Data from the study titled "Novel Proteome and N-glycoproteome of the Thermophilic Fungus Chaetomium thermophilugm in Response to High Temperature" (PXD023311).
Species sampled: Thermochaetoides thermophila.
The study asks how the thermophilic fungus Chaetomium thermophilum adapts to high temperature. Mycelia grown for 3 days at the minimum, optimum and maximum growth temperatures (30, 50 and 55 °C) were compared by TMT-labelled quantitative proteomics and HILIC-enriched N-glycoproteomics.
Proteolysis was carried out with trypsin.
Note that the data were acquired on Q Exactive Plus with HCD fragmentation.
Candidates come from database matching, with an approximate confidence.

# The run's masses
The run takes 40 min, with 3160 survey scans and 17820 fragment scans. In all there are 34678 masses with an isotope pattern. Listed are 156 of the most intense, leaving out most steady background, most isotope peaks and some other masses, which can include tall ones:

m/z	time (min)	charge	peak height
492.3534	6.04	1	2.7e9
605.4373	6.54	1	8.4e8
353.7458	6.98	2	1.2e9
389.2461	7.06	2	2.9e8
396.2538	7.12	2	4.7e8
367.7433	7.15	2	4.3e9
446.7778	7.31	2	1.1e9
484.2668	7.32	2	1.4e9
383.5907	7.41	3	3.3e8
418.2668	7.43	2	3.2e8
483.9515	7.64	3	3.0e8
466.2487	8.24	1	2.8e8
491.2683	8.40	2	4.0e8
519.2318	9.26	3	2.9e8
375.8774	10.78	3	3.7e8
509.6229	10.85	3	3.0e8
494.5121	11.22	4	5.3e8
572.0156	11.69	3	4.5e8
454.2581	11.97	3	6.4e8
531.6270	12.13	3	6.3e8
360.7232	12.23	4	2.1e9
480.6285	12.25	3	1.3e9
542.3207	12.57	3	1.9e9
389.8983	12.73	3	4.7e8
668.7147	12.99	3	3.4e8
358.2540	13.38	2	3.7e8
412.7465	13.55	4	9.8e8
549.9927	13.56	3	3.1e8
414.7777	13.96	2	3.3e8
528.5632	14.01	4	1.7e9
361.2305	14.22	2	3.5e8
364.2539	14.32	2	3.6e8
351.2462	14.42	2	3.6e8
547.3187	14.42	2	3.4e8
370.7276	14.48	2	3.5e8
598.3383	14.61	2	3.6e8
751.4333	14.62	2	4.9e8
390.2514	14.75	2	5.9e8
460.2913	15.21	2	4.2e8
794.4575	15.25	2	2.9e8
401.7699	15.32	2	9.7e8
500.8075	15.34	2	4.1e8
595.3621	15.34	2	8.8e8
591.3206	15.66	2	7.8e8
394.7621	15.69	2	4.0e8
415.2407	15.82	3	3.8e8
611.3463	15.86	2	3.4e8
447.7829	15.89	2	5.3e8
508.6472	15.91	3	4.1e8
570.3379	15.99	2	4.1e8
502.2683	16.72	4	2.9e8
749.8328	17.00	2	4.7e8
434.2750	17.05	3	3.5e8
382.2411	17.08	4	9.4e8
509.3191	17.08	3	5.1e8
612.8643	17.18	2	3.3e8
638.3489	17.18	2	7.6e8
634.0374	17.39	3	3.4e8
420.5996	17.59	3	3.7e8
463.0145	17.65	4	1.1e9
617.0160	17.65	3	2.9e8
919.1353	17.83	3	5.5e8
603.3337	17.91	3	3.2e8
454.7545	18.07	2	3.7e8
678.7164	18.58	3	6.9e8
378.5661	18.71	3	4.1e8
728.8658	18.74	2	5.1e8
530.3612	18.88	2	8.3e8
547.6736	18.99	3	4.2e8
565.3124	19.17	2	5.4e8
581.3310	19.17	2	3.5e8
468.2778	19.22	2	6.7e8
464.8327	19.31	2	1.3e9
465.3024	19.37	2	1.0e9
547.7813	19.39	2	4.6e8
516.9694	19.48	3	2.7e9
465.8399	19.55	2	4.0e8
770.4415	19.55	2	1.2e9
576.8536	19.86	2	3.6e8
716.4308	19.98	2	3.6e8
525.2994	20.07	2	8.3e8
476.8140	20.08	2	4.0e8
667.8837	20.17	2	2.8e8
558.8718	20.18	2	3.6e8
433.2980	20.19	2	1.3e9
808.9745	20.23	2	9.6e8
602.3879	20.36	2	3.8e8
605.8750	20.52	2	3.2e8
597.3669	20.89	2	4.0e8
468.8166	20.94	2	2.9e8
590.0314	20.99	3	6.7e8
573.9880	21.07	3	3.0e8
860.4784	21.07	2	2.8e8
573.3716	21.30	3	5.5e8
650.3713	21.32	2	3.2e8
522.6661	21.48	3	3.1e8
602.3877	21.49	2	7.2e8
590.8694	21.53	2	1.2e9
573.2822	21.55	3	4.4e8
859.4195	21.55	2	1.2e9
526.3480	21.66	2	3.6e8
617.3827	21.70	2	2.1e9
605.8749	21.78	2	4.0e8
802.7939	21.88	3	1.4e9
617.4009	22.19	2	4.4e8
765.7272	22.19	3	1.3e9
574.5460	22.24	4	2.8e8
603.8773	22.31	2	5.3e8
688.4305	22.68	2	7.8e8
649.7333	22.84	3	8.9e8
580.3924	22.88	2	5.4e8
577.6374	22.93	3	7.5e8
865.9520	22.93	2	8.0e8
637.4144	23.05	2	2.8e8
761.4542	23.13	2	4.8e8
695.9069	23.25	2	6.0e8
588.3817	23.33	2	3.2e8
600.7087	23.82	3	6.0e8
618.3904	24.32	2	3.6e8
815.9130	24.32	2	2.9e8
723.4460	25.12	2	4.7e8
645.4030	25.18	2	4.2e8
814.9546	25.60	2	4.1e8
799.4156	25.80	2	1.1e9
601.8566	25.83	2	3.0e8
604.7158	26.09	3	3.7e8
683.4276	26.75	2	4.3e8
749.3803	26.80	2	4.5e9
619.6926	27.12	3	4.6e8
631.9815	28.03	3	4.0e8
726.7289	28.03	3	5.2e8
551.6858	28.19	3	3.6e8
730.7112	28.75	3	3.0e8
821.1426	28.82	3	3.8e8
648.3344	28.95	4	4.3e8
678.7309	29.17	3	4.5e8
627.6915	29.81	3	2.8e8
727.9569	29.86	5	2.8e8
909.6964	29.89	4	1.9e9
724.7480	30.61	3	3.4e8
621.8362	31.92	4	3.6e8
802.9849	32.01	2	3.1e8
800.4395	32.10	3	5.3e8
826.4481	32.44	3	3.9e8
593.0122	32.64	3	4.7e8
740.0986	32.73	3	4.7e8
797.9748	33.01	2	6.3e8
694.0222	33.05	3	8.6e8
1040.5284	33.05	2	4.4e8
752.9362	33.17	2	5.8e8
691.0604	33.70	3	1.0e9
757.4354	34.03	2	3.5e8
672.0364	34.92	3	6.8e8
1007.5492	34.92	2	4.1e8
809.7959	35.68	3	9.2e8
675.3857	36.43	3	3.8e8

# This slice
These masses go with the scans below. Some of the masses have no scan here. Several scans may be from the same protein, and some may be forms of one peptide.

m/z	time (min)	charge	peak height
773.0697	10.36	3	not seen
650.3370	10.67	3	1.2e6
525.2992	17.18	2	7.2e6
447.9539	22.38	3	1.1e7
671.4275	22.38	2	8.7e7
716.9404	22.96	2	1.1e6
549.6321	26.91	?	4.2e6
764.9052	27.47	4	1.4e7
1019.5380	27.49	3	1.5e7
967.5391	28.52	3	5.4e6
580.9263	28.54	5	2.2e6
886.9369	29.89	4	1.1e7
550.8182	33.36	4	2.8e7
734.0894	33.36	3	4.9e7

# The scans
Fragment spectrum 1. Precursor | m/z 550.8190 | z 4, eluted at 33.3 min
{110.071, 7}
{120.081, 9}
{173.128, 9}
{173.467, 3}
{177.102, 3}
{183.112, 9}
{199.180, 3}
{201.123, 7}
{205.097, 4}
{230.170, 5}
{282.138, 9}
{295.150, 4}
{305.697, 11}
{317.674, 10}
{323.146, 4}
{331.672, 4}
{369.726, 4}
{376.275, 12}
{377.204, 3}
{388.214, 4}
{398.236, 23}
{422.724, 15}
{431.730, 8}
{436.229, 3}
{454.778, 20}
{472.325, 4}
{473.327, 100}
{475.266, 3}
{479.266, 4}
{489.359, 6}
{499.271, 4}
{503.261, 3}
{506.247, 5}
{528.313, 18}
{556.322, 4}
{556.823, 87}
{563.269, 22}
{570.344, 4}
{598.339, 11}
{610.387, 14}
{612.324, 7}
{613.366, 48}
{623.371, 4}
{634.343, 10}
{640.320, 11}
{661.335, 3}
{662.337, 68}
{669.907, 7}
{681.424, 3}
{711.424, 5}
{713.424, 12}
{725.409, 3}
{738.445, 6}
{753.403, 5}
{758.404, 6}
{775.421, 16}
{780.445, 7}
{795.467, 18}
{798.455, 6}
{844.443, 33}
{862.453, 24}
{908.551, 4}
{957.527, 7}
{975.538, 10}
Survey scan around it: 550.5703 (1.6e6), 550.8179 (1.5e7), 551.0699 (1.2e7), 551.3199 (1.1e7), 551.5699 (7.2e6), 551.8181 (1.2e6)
Sequence: (tmt)-M(ox)EGVISIIGFLGGAHPK(tmt), very high, 99%
Protein: Alcohol dehydrogenase-like protein (CTHT_0049370, G0SB93, Chaetomium thermophilum)
Annotation: 376.28 [y1], 473.33 [y2], 610.39 [y3], 305.70 [y3²⁺], 681.42 [y4], 738.45 [y5], 369.73 [y5²⁺], 795.47 [y6], 398.24 [y6²⁺], 908.55 [y7], 454.78 [y7²⁺], 528.31 [y8²⁺], 556.82 [y9²⁺], 613.37 [y10²⁺], 669.91 [y11²⁺], 713.42 [y12²⁺], 377.20 [b1], 506.25 [b2], 563.27 [b3], 662.34 [b4], 775.42 [b5], 862.45 [b6], 975.54 [b7], 499.27 [b3-CH4SO], 598.34 [b4-CH4SO], 711.42 [b5-CH4SO], 798.46 [b6-CH4SO], 844.44 [b6-H2O], 957.53 [b7-H2O], 634.34 [a4], 173.13 [IS-CO internal], 177.10 [GF-CO internal], 183.11 [IS-H2O internal], 201.12 [IS internal], 205.10 [GF internal], 323.15 [GGAH internal], 110.07 [Imm-H], 120.08 [Imm-F], 230.17 [tag ion]

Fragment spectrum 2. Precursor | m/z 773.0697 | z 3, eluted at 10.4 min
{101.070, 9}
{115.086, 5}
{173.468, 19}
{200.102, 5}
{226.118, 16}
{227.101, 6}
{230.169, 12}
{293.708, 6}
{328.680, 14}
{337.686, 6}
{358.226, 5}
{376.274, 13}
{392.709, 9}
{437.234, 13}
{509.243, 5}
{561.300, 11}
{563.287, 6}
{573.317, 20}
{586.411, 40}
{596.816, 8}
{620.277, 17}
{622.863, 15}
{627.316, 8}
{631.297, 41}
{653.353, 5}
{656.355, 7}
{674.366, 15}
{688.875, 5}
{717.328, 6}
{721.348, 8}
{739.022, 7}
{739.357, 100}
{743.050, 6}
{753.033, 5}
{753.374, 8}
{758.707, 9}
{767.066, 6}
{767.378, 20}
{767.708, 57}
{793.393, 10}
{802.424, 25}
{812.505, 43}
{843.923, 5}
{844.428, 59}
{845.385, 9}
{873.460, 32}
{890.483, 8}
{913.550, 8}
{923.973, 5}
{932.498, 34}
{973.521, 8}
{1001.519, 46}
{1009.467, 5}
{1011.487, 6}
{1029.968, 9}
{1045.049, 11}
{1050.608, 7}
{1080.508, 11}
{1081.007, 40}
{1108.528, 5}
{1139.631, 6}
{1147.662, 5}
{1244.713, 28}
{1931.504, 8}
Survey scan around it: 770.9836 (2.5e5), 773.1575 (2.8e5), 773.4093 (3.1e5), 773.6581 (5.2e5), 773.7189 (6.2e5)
Sequence: (tmt)-RYTQSQQALANQAPGNPSR selected as M+1, very low, 35%; or none of these, moderate, 65%
Protein: mitogen-activated protein kinase (CTHT_0016570, G0S2A7, Chaetomium thermophilum), if the peptide is right
Annotation: 627.32 [y6], 1011.49 [y10], 561.30 [b7²⁺], 596.82 [b8²⁺], 653.35 [b9²⁺], 688.88 [b10²⁺], 767.07 [parent-NH3³⁺], 101.07 [Imm-Q], 230.17 [tag ion]

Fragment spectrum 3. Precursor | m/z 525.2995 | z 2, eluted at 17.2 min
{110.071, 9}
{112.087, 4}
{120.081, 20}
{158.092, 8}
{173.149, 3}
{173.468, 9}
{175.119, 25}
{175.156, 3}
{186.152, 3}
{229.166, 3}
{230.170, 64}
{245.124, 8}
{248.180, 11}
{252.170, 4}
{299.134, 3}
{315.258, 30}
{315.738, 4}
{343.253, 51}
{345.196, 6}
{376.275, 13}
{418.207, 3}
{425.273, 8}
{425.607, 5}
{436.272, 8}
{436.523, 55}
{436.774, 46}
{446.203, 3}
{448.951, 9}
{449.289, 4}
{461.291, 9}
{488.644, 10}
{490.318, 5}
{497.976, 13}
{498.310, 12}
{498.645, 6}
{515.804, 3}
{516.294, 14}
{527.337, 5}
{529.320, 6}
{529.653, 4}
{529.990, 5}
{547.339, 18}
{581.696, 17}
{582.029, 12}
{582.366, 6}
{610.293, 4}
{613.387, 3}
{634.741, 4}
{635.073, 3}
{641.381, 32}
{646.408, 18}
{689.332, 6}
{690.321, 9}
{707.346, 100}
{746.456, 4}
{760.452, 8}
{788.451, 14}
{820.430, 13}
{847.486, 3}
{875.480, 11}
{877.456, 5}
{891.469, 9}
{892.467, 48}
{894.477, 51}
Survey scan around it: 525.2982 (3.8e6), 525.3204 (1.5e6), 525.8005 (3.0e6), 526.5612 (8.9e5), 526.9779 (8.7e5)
Sequence: (tmt)-LPSNFSR, very high, 99%
Protein: Uncharacterized protein (CTHT_0054310, G0SBP5, Chaetomium thermophilum)
Annotation: 175.12 [y1], 610.29 [y5], 707.35 [y6], 343.25 [b1], 527.34 [b3], 641.38 [b4], 788.45 [b5], 875.48 [b6], 158.09 [y1-NH3], 245.12 [y2-NH3], 689.33 [y6-H2O], 690.32 [y6-NH3], 315.26 [a1], 613.39 [a4], 760.45 [a5], 847.49 [a6], 516.29 [parent-H2O²⁺], 299.13 [PSN internal], 446.20 [PSNF internal], 112.09 [Imm-R-NH3], 120.08 [Imm-F], 230.17 [tag ion]

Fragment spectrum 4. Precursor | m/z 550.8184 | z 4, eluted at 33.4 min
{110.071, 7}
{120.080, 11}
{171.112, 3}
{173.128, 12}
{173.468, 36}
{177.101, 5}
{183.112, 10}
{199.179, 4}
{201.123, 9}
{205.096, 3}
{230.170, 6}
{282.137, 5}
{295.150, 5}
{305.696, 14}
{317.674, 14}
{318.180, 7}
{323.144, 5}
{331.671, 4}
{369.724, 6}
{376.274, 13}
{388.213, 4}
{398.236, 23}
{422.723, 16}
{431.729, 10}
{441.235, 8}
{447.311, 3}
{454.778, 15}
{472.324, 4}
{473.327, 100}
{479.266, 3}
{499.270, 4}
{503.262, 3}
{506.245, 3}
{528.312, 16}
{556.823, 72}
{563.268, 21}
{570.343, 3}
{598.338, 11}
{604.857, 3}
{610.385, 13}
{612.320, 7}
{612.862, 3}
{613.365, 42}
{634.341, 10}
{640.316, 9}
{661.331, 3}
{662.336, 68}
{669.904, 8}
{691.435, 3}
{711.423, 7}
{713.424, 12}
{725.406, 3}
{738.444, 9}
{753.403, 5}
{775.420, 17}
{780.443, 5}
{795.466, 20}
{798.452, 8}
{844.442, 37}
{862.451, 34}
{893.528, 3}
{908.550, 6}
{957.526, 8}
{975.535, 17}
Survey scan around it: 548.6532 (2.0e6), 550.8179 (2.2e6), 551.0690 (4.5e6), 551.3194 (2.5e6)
The same precursor as scan 1 and at about the same time. Recurring here: that scan's y6²⁺, y7, y7²⁺, y8²⁺, y9²⁺, y10²⁺, y11²⁺ and y12²⁺.
Sequence: (tmt)-M(ox)EGVISIIGFLGGAHPK(tmt), very high, 99%
Protein: Alcohol dehydrogenase-like protein (CTHT_0049370, G0SB93, Chaetomium thermophilum)
Annotation: 376.27 [y1], 473.33 [y2], 610.39 [y3], 305.70 [y3²⁺], 738.44 [y5], 369.72 [y5²⁺], 795.47 [y6], 398.24 [y6²⁺], 908.55 [y7], 454.78 [y7²⁺], 528.31 [y8²⁺], 556.82 [y9²⁺], 613.37 [y10²⁺], 669.90 [y11²⁺], 713.42 [y12²⁺], 506.25 [b2], 563.27 [b3], 662.34 [b4], 775.42 [b5], 862.45 [b6], 975.54 [b7], 604.86 [y10-NH3²⁺], 499.27 [b3-CH4SO], 598.34 [b4-CH4SO], 711.42 [b5-CH4SO], 798.45 [b6-CH4SO], 844.44 [b6-H2O], 957.53 [b7-H2O], 634.34 [a4], 171.11 [IG internal], 173.13 [IS-CO internal], 177.10 [GF-CO internal], 183.11 [IS-H2O internal], 201.12 [IS internal], 205.10 [GF internal], 318.18 [IGF internal], 323.14 [GGAH internal], 110.07 [Imm-H], 120.08 [Imm-F], 230.17 [tag ion]

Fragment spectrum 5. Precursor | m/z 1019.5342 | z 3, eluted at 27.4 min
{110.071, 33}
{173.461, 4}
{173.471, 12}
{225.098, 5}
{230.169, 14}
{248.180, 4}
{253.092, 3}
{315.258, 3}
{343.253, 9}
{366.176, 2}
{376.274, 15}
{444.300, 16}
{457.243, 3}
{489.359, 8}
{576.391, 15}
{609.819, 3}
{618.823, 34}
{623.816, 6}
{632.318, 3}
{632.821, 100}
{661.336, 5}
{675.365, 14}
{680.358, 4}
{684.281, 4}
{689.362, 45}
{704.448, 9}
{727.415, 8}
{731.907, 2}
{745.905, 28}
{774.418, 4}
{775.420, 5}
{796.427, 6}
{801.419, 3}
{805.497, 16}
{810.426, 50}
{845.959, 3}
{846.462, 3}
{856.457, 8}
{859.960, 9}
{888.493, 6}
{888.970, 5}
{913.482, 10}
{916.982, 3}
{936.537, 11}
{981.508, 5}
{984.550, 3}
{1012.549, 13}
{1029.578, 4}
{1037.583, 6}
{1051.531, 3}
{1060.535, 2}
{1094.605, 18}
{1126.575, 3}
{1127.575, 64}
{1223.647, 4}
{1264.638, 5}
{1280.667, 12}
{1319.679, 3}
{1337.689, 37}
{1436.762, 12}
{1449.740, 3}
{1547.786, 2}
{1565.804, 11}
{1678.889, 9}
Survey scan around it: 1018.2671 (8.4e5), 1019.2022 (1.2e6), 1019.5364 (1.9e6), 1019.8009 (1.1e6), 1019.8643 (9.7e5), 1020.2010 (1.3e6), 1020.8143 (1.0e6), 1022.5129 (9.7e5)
Sequence: (tmt)-LTPGEEGVDHIIEVGGEGTMTQSLK(tmt) selected as M+1, very high, 99%
Protein: Alcohol dehydrogenase-like protein (CTHT_0049370, G0SB93, Chaetomium thermophilum)
Annotation: 376.27 [y1], 489.36 [y2], 576.39 [y3], 704.45 [y4], 805.50 [y5], 936.54 [y6], 1037.58 [y7], 1094.61 [y8], 1223.65 [y9], 1280.67 [y10], 1337.69 [y11], 1436.76 [y12], 1565.80 [y13], 1678.89 [y14], 343.25 [b1], 444.30 [b2], 727.42 [b5], 856.46 [b6], 913.48 [b7], 1012.55 [b8], 1127.58 [b9], 1264.64 [b10], 632.82 [b10²⁺], 689.36 [b11²⁺], 745.91 [b12²⁺], 810.43 [b13²⁺], 859.96 [b14²⁺], 916.98 [b16²⁺], 981.51 [b17²⁺], 1060.54 [b19²⁺], 1319.68 [y11-H2O], 1547.79 [y13-H2O], 623.82 [b10-H2O²⁺], 680.36 [b11-H2O²⁺], 801.42 [b13-H2O²⁺], 1051.53 [b19-H2O²⁺], 315.26 [a1], 984.55 [a8], 225.10 [DH-CO internal], 253.09 [DH internal], 366.18 [DHI internal], 110.07 [Imm-H], 230.17 [tag ion]

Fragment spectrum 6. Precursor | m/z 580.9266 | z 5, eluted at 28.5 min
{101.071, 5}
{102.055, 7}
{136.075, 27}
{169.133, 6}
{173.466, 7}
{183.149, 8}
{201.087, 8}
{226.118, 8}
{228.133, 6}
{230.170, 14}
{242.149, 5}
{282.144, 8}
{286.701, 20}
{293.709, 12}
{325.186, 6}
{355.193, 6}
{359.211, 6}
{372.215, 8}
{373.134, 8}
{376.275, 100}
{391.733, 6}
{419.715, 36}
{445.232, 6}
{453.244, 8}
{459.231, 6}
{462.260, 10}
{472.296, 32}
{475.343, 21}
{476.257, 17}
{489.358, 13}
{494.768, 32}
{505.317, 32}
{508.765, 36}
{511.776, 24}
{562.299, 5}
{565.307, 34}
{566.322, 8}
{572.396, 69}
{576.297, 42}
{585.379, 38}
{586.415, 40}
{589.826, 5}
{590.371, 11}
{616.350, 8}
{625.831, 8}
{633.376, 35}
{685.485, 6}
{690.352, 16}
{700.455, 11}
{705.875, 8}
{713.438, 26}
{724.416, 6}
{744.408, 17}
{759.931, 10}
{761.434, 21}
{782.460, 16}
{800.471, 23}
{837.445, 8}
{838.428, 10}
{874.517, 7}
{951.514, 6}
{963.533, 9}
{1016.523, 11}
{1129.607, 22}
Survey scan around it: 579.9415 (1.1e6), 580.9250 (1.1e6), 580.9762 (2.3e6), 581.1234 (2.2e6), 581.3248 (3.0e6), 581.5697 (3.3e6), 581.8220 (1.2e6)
Sequence: (tmt)-EHVNEIAEVEPGAVQIAAELPVK(tmt), very high, 99%
Protein: Altered inheritance of mitochondria protein 24, mitochondrial (CTHT_0050020, G0SBE8, Chaetomium thermophilum)
Annotation: 376.28 [y1], 475.34 [y2], 572.40 [y3], 286.70 [y3²⁺], 685.49 [y4], 359.21 [b1], 355.19 [b4²⁺], 838.43 [b5], 419.72 [b5²⁺], 951.51 [b6], 476.26 [b6²⁺], 511.78 [b7²⁺], 576.30 [b8²⁺], 625.83 [b9²⁺], 690.35 [b10²⁺], 590.37 [y9-H2O²⁺], 226.12 [PGA internal], 228.13 [GAV internal], 325.19 [PGAV internal], 453.24 [PGAVQ internal], 101.07 [Imm-Q], 102.06 [Imm-E], 230.17 [tag ion]

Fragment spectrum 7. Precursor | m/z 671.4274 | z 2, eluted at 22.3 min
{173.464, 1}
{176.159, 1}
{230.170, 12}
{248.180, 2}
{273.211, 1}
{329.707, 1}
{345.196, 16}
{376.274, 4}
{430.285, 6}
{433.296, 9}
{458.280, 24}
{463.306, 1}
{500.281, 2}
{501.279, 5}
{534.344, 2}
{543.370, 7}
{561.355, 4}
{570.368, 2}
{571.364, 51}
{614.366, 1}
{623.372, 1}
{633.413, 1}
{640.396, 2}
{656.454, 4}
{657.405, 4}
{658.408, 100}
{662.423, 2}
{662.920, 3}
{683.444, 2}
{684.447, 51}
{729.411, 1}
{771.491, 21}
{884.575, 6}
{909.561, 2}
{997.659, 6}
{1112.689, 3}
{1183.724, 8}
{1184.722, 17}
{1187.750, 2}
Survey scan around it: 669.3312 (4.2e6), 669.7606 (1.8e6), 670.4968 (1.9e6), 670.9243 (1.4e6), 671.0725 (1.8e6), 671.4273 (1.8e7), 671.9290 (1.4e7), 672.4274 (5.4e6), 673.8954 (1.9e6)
Sequence: (tmt)-DLIIPQGK(tmt), very high, 99%
Protein: Alcohol dehydrogenase-like protein (CTHT_0049370, G0SB93, Chaetomium thermophilum)
Annotation: 376.27 [y1], 433.30 [y2], 561.36 [y3], 658.41 [y4], 329.71 [y4²⁺], 771.49 [y5], 884.58 [y6], 997.66 [y7], 345.20 [b1], 458.28 [b2], 571.36 [b3], 684.45 [b4], 909.56 [b6], 640.40 [y4-H2O], 430.29 [a2], 543.37 [a3], 656.45 [a4], 662.42 [parent-H2O²⁺], 662.92 [parent-NH3²⁺], 230.17 [tag ion]

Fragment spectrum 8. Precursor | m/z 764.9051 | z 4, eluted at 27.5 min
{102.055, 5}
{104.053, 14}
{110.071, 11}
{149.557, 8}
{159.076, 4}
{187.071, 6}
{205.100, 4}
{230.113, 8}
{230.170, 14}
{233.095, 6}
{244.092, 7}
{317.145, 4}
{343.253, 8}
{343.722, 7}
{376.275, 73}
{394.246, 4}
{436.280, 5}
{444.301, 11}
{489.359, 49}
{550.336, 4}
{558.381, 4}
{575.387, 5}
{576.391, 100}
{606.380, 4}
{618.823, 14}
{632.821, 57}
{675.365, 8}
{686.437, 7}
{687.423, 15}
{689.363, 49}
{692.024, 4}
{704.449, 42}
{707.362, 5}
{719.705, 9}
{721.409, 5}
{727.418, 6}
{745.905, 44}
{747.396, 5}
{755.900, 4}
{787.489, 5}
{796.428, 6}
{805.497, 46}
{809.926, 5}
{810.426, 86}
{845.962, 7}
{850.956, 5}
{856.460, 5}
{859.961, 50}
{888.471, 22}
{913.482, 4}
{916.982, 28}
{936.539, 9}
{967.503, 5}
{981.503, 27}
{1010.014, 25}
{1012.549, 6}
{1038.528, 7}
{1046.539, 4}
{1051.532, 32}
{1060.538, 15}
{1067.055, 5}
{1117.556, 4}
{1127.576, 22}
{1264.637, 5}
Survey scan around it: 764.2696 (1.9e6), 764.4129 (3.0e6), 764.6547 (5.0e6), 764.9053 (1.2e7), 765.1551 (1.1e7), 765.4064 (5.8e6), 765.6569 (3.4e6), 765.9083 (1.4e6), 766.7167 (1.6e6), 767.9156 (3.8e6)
Sequence: (tmt)-LTPGEEGVDHIIEVGGEGTMTQSLK(tmt) selected as M+1, very high, 99%
Protein: Alcohol dehydrogenase-like protein (CTHT_0049370, G0SB93, Chaetomium thermophilum)
Annotation: 376.28 [y1], 489.36 [y2], 576.39 [y3], 704.45 [y4], 805.50 [y5], 936.54 [y6], 343.25 [b1], 444.30 [b2], 727.42 [b5], 856.46 [b6], 913.48 [b7], 1012.55 [b8], 1127.58 [b9], 1264.64 [b10], 632.82 [b10²⁺], 689.36 [b11²⁺], 745.91 [b12²⁺], 810.43 [b13²⁺], 859.96 [b14²⁺], 888.47 [b15²⁺], 916.98 [b16²⁺], 981.50 [b17²⁺], 1010.01 [b18²⁺], 1060.54 [b19²⁺], 558.38 [y3-H2O], 686.44 [y4-H2O], 687.42 [y4-NH3], 343.72 [y4-H2O²⁺], 787.49 [y5-H2O], 394.25 [y5-H2O²⁺], 850.96 [b14-H2O²⁺], 1051.53 [b19-H2O²⁺], 159.08 [GT internal], 187.07 [GE internal], 205.10 [TM-CO internal], 230.11 [TQ internal], 233.10 [TM internal], 244.09 [GGE internal], 317.15 [TQS internal], 102.06 [Imm-E], 104.05 [Imm-M], 110.07 [Imm-H], 230.17 [tag ion]

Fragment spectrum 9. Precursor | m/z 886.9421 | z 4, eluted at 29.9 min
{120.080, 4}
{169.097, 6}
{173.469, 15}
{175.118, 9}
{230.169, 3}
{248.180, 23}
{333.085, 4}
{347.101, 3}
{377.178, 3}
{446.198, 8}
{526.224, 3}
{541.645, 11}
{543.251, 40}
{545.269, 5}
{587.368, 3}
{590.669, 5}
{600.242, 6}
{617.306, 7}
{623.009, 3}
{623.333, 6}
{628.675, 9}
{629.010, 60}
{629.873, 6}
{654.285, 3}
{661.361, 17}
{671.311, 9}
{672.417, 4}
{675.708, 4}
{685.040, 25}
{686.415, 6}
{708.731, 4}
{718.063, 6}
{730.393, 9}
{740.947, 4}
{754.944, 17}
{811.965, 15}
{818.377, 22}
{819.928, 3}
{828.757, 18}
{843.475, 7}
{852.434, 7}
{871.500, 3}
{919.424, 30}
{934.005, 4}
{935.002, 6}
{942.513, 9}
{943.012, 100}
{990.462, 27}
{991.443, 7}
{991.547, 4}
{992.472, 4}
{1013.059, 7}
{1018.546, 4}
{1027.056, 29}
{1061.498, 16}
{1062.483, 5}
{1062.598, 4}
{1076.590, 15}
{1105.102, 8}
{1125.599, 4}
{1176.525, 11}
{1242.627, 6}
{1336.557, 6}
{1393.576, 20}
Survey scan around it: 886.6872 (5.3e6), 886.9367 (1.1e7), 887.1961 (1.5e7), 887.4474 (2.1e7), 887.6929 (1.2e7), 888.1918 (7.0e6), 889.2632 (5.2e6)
Sequence: unidentified

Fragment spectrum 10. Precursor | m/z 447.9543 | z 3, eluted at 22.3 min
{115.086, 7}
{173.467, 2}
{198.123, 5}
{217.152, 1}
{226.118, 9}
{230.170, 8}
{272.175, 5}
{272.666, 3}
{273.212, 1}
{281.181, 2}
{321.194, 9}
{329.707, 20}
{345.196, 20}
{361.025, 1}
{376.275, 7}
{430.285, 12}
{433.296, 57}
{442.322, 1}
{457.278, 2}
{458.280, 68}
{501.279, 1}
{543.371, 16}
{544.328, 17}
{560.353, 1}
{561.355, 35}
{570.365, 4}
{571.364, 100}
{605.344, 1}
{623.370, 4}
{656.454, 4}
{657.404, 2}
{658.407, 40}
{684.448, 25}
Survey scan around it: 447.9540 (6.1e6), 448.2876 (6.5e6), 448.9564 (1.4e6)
Same neutral mass as scan 7, in a different charge state and at about the same time. Recurring here: scan 7's b2, b3, b4, y1, y2, y3, y4 and y4²⁺.
Sequence: (tmt)-DLIIPQGK(tmt), very high, 99%
Protein: Alcohol dehydrogenase-like protein (CTHT_0049370, G0SB93, Chaetomium thermophilum)
Annotation: 376.28 [y1], 433.30 [y2], 217.15 [y2²⁺], 561.36 [y3], 281.18 [y3²⁺], 658.41 [y4], 329.71 [y4²⁺], 345.20 [b1], 458.28 [b2], 571.36 [b3], 684.45 [b4], 544.33 [y3-NH3], 272.67 [y3-NH3²⁺], 321.19 [y4-NH3²⁺], 430.29 [a2], 543.37 [a3], 656.45 [a4], 198.12 [PQ-CO internal], 226.12 [PQ internal], 230.17 [tag ion]

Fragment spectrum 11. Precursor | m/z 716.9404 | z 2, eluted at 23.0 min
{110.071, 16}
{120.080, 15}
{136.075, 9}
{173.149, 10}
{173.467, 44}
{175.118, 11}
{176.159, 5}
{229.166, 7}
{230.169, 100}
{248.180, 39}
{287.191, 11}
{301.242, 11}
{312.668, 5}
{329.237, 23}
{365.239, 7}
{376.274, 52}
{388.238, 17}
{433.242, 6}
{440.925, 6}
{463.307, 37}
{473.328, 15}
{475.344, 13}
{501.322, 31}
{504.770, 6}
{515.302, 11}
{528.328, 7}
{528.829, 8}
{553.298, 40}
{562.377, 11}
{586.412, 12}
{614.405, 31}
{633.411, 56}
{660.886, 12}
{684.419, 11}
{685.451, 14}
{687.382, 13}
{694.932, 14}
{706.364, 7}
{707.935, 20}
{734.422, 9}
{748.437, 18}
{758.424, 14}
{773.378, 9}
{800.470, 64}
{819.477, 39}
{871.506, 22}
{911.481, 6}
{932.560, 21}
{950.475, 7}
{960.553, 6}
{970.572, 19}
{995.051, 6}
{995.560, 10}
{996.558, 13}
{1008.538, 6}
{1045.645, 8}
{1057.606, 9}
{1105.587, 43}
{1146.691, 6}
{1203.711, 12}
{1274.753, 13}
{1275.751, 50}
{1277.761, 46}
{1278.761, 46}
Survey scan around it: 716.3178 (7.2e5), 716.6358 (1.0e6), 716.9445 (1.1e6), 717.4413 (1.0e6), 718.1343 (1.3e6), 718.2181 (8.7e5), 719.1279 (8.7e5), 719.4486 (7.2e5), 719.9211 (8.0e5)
Sequence: (tmt)-GTLIADAVSK(tmt), very high, 99%
Protein: Phosphatase-like protein (CTHT_0021450, G0S3J2, Chaetomium thermophilum)
Annotation: 376.27 [y1], 463.31 [y2], 562.38 [y3], 633.41 [y4], 748.44 [y5], 819.48 [y6], 932.56 [y7], 1045.65 [y8], 1146.69 [y9], 287.19 [b1], 388.24 [b2], 501.32 [b3], 614.41 [b4], 800.47 [b6], 871.51 [b7], 970.57 [b8], 1057.61 [b9], 473.33 [a3], 586.41 [a4], 707.94 [parent-H2O²⁺], 230.17 [tag ion]

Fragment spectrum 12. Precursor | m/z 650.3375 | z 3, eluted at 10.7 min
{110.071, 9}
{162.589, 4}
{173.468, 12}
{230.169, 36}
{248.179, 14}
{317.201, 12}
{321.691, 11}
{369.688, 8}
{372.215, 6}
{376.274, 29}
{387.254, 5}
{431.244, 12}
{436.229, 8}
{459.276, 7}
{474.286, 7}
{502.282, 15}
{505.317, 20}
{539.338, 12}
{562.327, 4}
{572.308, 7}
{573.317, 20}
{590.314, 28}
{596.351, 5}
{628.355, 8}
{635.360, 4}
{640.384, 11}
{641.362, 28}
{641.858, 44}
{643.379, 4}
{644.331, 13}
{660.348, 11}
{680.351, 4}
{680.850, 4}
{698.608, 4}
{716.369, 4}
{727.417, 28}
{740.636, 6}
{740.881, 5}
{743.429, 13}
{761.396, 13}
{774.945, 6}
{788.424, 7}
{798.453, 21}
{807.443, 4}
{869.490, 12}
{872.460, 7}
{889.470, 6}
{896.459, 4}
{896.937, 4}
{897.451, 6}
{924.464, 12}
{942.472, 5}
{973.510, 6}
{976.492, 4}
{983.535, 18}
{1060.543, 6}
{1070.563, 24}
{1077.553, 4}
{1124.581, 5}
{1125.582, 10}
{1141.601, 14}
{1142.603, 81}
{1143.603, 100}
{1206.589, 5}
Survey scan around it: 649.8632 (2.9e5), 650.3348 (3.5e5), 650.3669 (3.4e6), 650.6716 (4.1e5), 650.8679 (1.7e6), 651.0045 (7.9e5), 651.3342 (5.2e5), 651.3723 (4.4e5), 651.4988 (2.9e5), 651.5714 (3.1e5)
Sequence: (tmt)-AASMPTTSTETHEK(tmt), very high, 99%
Protein: mitogen-activated protein kinase (CTHT_0016570, G0S2A7, Chaetomium thermophilum)
Annotation: 376.27 [y1], 505.32 [y2], 321.69 [y3²⁺], 743.43 [y4], 372.22 [y4²⁺], 872.46 [y5], 973.51 [y6], 1060.54 [y7], 680.35 [y10²⁺], 459.28 [b3], 590.31 [b4], 788.42 [b6], 889.47 [b7], 976.49 [b8], 1077.55 [b9], 1206.59 [b10], 572.31 [b4-H2O], 644.33 [parent-H2O³⁺], 110.07 [Imm-H], 230.17 [tag ion], 680.85 [y10²⁺ M+1]

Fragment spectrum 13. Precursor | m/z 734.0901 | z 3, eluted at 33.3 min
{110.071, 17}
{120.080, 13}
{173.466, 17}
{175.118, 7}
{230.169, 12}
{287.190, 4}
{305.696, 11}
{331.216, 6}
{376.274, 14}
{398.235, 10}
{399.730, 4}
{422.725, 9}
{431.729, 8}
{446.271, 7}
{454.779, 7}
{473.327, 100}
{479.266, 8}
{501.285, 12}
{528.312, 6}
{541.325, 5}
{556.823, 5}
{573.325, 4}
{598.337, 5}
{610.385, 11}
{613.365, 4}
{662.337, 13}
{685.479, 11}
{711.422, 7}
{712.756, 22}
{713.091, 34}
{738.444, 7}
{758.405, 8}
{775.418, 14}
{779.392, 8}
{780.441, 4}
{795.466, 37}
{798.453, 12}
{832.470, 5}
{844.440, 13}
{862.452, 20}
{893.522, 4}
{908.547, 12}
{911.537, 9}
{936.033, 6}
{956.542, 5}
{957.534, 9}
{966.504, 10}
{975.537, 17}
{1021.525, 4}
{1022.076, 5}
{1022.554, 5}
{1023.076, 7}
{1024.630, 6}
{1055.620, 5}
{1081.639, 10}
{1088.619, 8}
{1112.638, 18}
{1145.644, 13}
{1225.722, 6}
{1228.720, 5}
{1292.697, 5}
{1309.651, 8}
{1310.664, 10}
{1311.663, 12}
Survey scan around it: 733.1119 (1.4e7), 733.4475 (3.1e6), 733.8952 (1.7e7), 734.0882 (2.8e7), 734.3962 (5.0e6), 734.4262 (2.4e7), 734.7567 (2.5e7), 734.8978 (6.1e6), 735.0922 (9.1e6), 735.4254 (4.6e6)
The same neutral mass as scan 1, at another charge and at about the same time. Recurring here: that scan's y5, y6, y6²⁺, y7, y7²⁺, y8²⁺, y9²⁺ and y10²⁺.
Sequence: (tmt)-M(ox)EGVISIIGFLGGAHPK(tmt), very high, 99%
Protein: Alcohol dehydrogenase-like protein (CTHT_0049370, G0SB93, Chaetomium thermophilum)
Annotation: 376.27 [y1], 473.33 [y2], 610.39 [y3], 305.70 [y3²⁺], 738.44 [y5], 795.47 [y6], 398.24 [y6²⁺], 908.55 [y7], 454.78 [y7²⁺], 1055.62 [y8], 528.31 [y8²⁺], 1112.64 [y9], 556.82 [y9²⁺], 1225.72 [y10], 613.37 [y10²⁺], 662.34 [b4], 775.42 [b5], 862.45 [b6], 975.54 [b7], 1088.62 [b8], 1145.64 [b9], 1292.70 [b10], 598.34 [b4-CH4SO], 711.42 [b5-CH4SO], 798.45 [b6-CH4SO], 844.44 [b6-H2O], 911.54 [b7-CH4SO], 957.53 [b7-H2O], 1081.64 [b9-CH4SO], 712.76 [parent-CH4SO³⁺], 110.07 [Imm-H], 120.08 [Imm-F], 230.17 [tag ion], 713.09 [parent-CH4SO³⁺ M+1]

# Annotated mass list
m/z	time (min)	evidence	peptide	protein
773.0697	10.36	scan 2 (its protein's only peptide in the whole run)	(tmt)-RYTQSQQALANQAPGNPSR selected as M+1 (only a guess)	mitogen-activated protein kinase (G0S2A7), if the peptide is right (rests on one peptide)
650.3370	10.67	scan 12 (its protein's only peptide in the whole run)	(tmt)-AASMPTTSTETHEK(tmt)	mitogen-activated protein kinase (G0S2A7) (rests on one peptide)
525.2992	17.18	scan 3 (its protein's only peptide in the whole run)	(tmt)-LPSNFSR	Uncharacterized protein (G0SBP5) (rests on one peptide)
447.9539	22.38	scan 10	(tmt)-DLIIPQGK(tmt)	Alcohol dehydrogenase-like protein (G0SB93)
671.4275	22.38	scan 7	(tmt)-DLIIPQGK(tmt)	Alcohol dehydrogenase-like protein (G0SB93)
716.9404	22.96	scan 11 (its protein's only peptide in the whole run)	(tmt)-GTLIADAVSK(tmt)	Phosphatase-like protein (G0S3J2) (rests on one peptide)
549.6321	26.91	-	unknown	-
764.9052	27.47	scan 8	(tmt)-LTPGEEGVDHIIEVGGEGTMTQSLK(tmt) selected as M+1	Alcohol dehydrogenase-like protein (G0SB93)
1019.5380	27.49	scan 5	(tmt)-LTPGEEGVDHIIEVGGEGTMTQSLK(tmt) selected as M+1	Alcohol dehydrogenase-like protein (G0SB93)
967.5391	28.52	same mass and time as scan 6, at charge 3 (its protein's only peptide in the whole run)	(tmt)-EHVNEIAEVEPGAVQIAAELPVK(tmt)	Altered inheritance of mitochondria protein 24, mitochondrial (G0SBE8) (rests on one peptide)
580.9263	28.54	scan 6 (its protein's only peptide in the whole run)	(tmt)-EHVNEIAEVEPGAVQIAAELPVK(tmt)	Altered inheritance of mitochondria protein 24, mitochondrial (G0SBE8) (rests on one peptide)
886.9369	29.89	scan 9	unknown	-
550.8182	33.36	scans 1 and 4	(tmt)-M(ox)EGVISIIGFLGGAHPK(tmt)	Alcohol dehydrogenase-like protein (G0SB93)
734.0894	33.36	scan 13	(tmt)-M(ox)EGVISIIGFLGGAHPK(tmt)	Alcohol dehydrogenase-like protein (G0SB93)

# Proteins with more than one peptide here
- Scans 1, 4, 5, 7, 8, 10 and 13: 3 peptides of Alcohol dehydrogenase-like protein (CTHT_0049370, G0SB93, Chaetomium thermophilum). These scans cover residues 50-57, 231-255 and 259-275 of its 346 residues.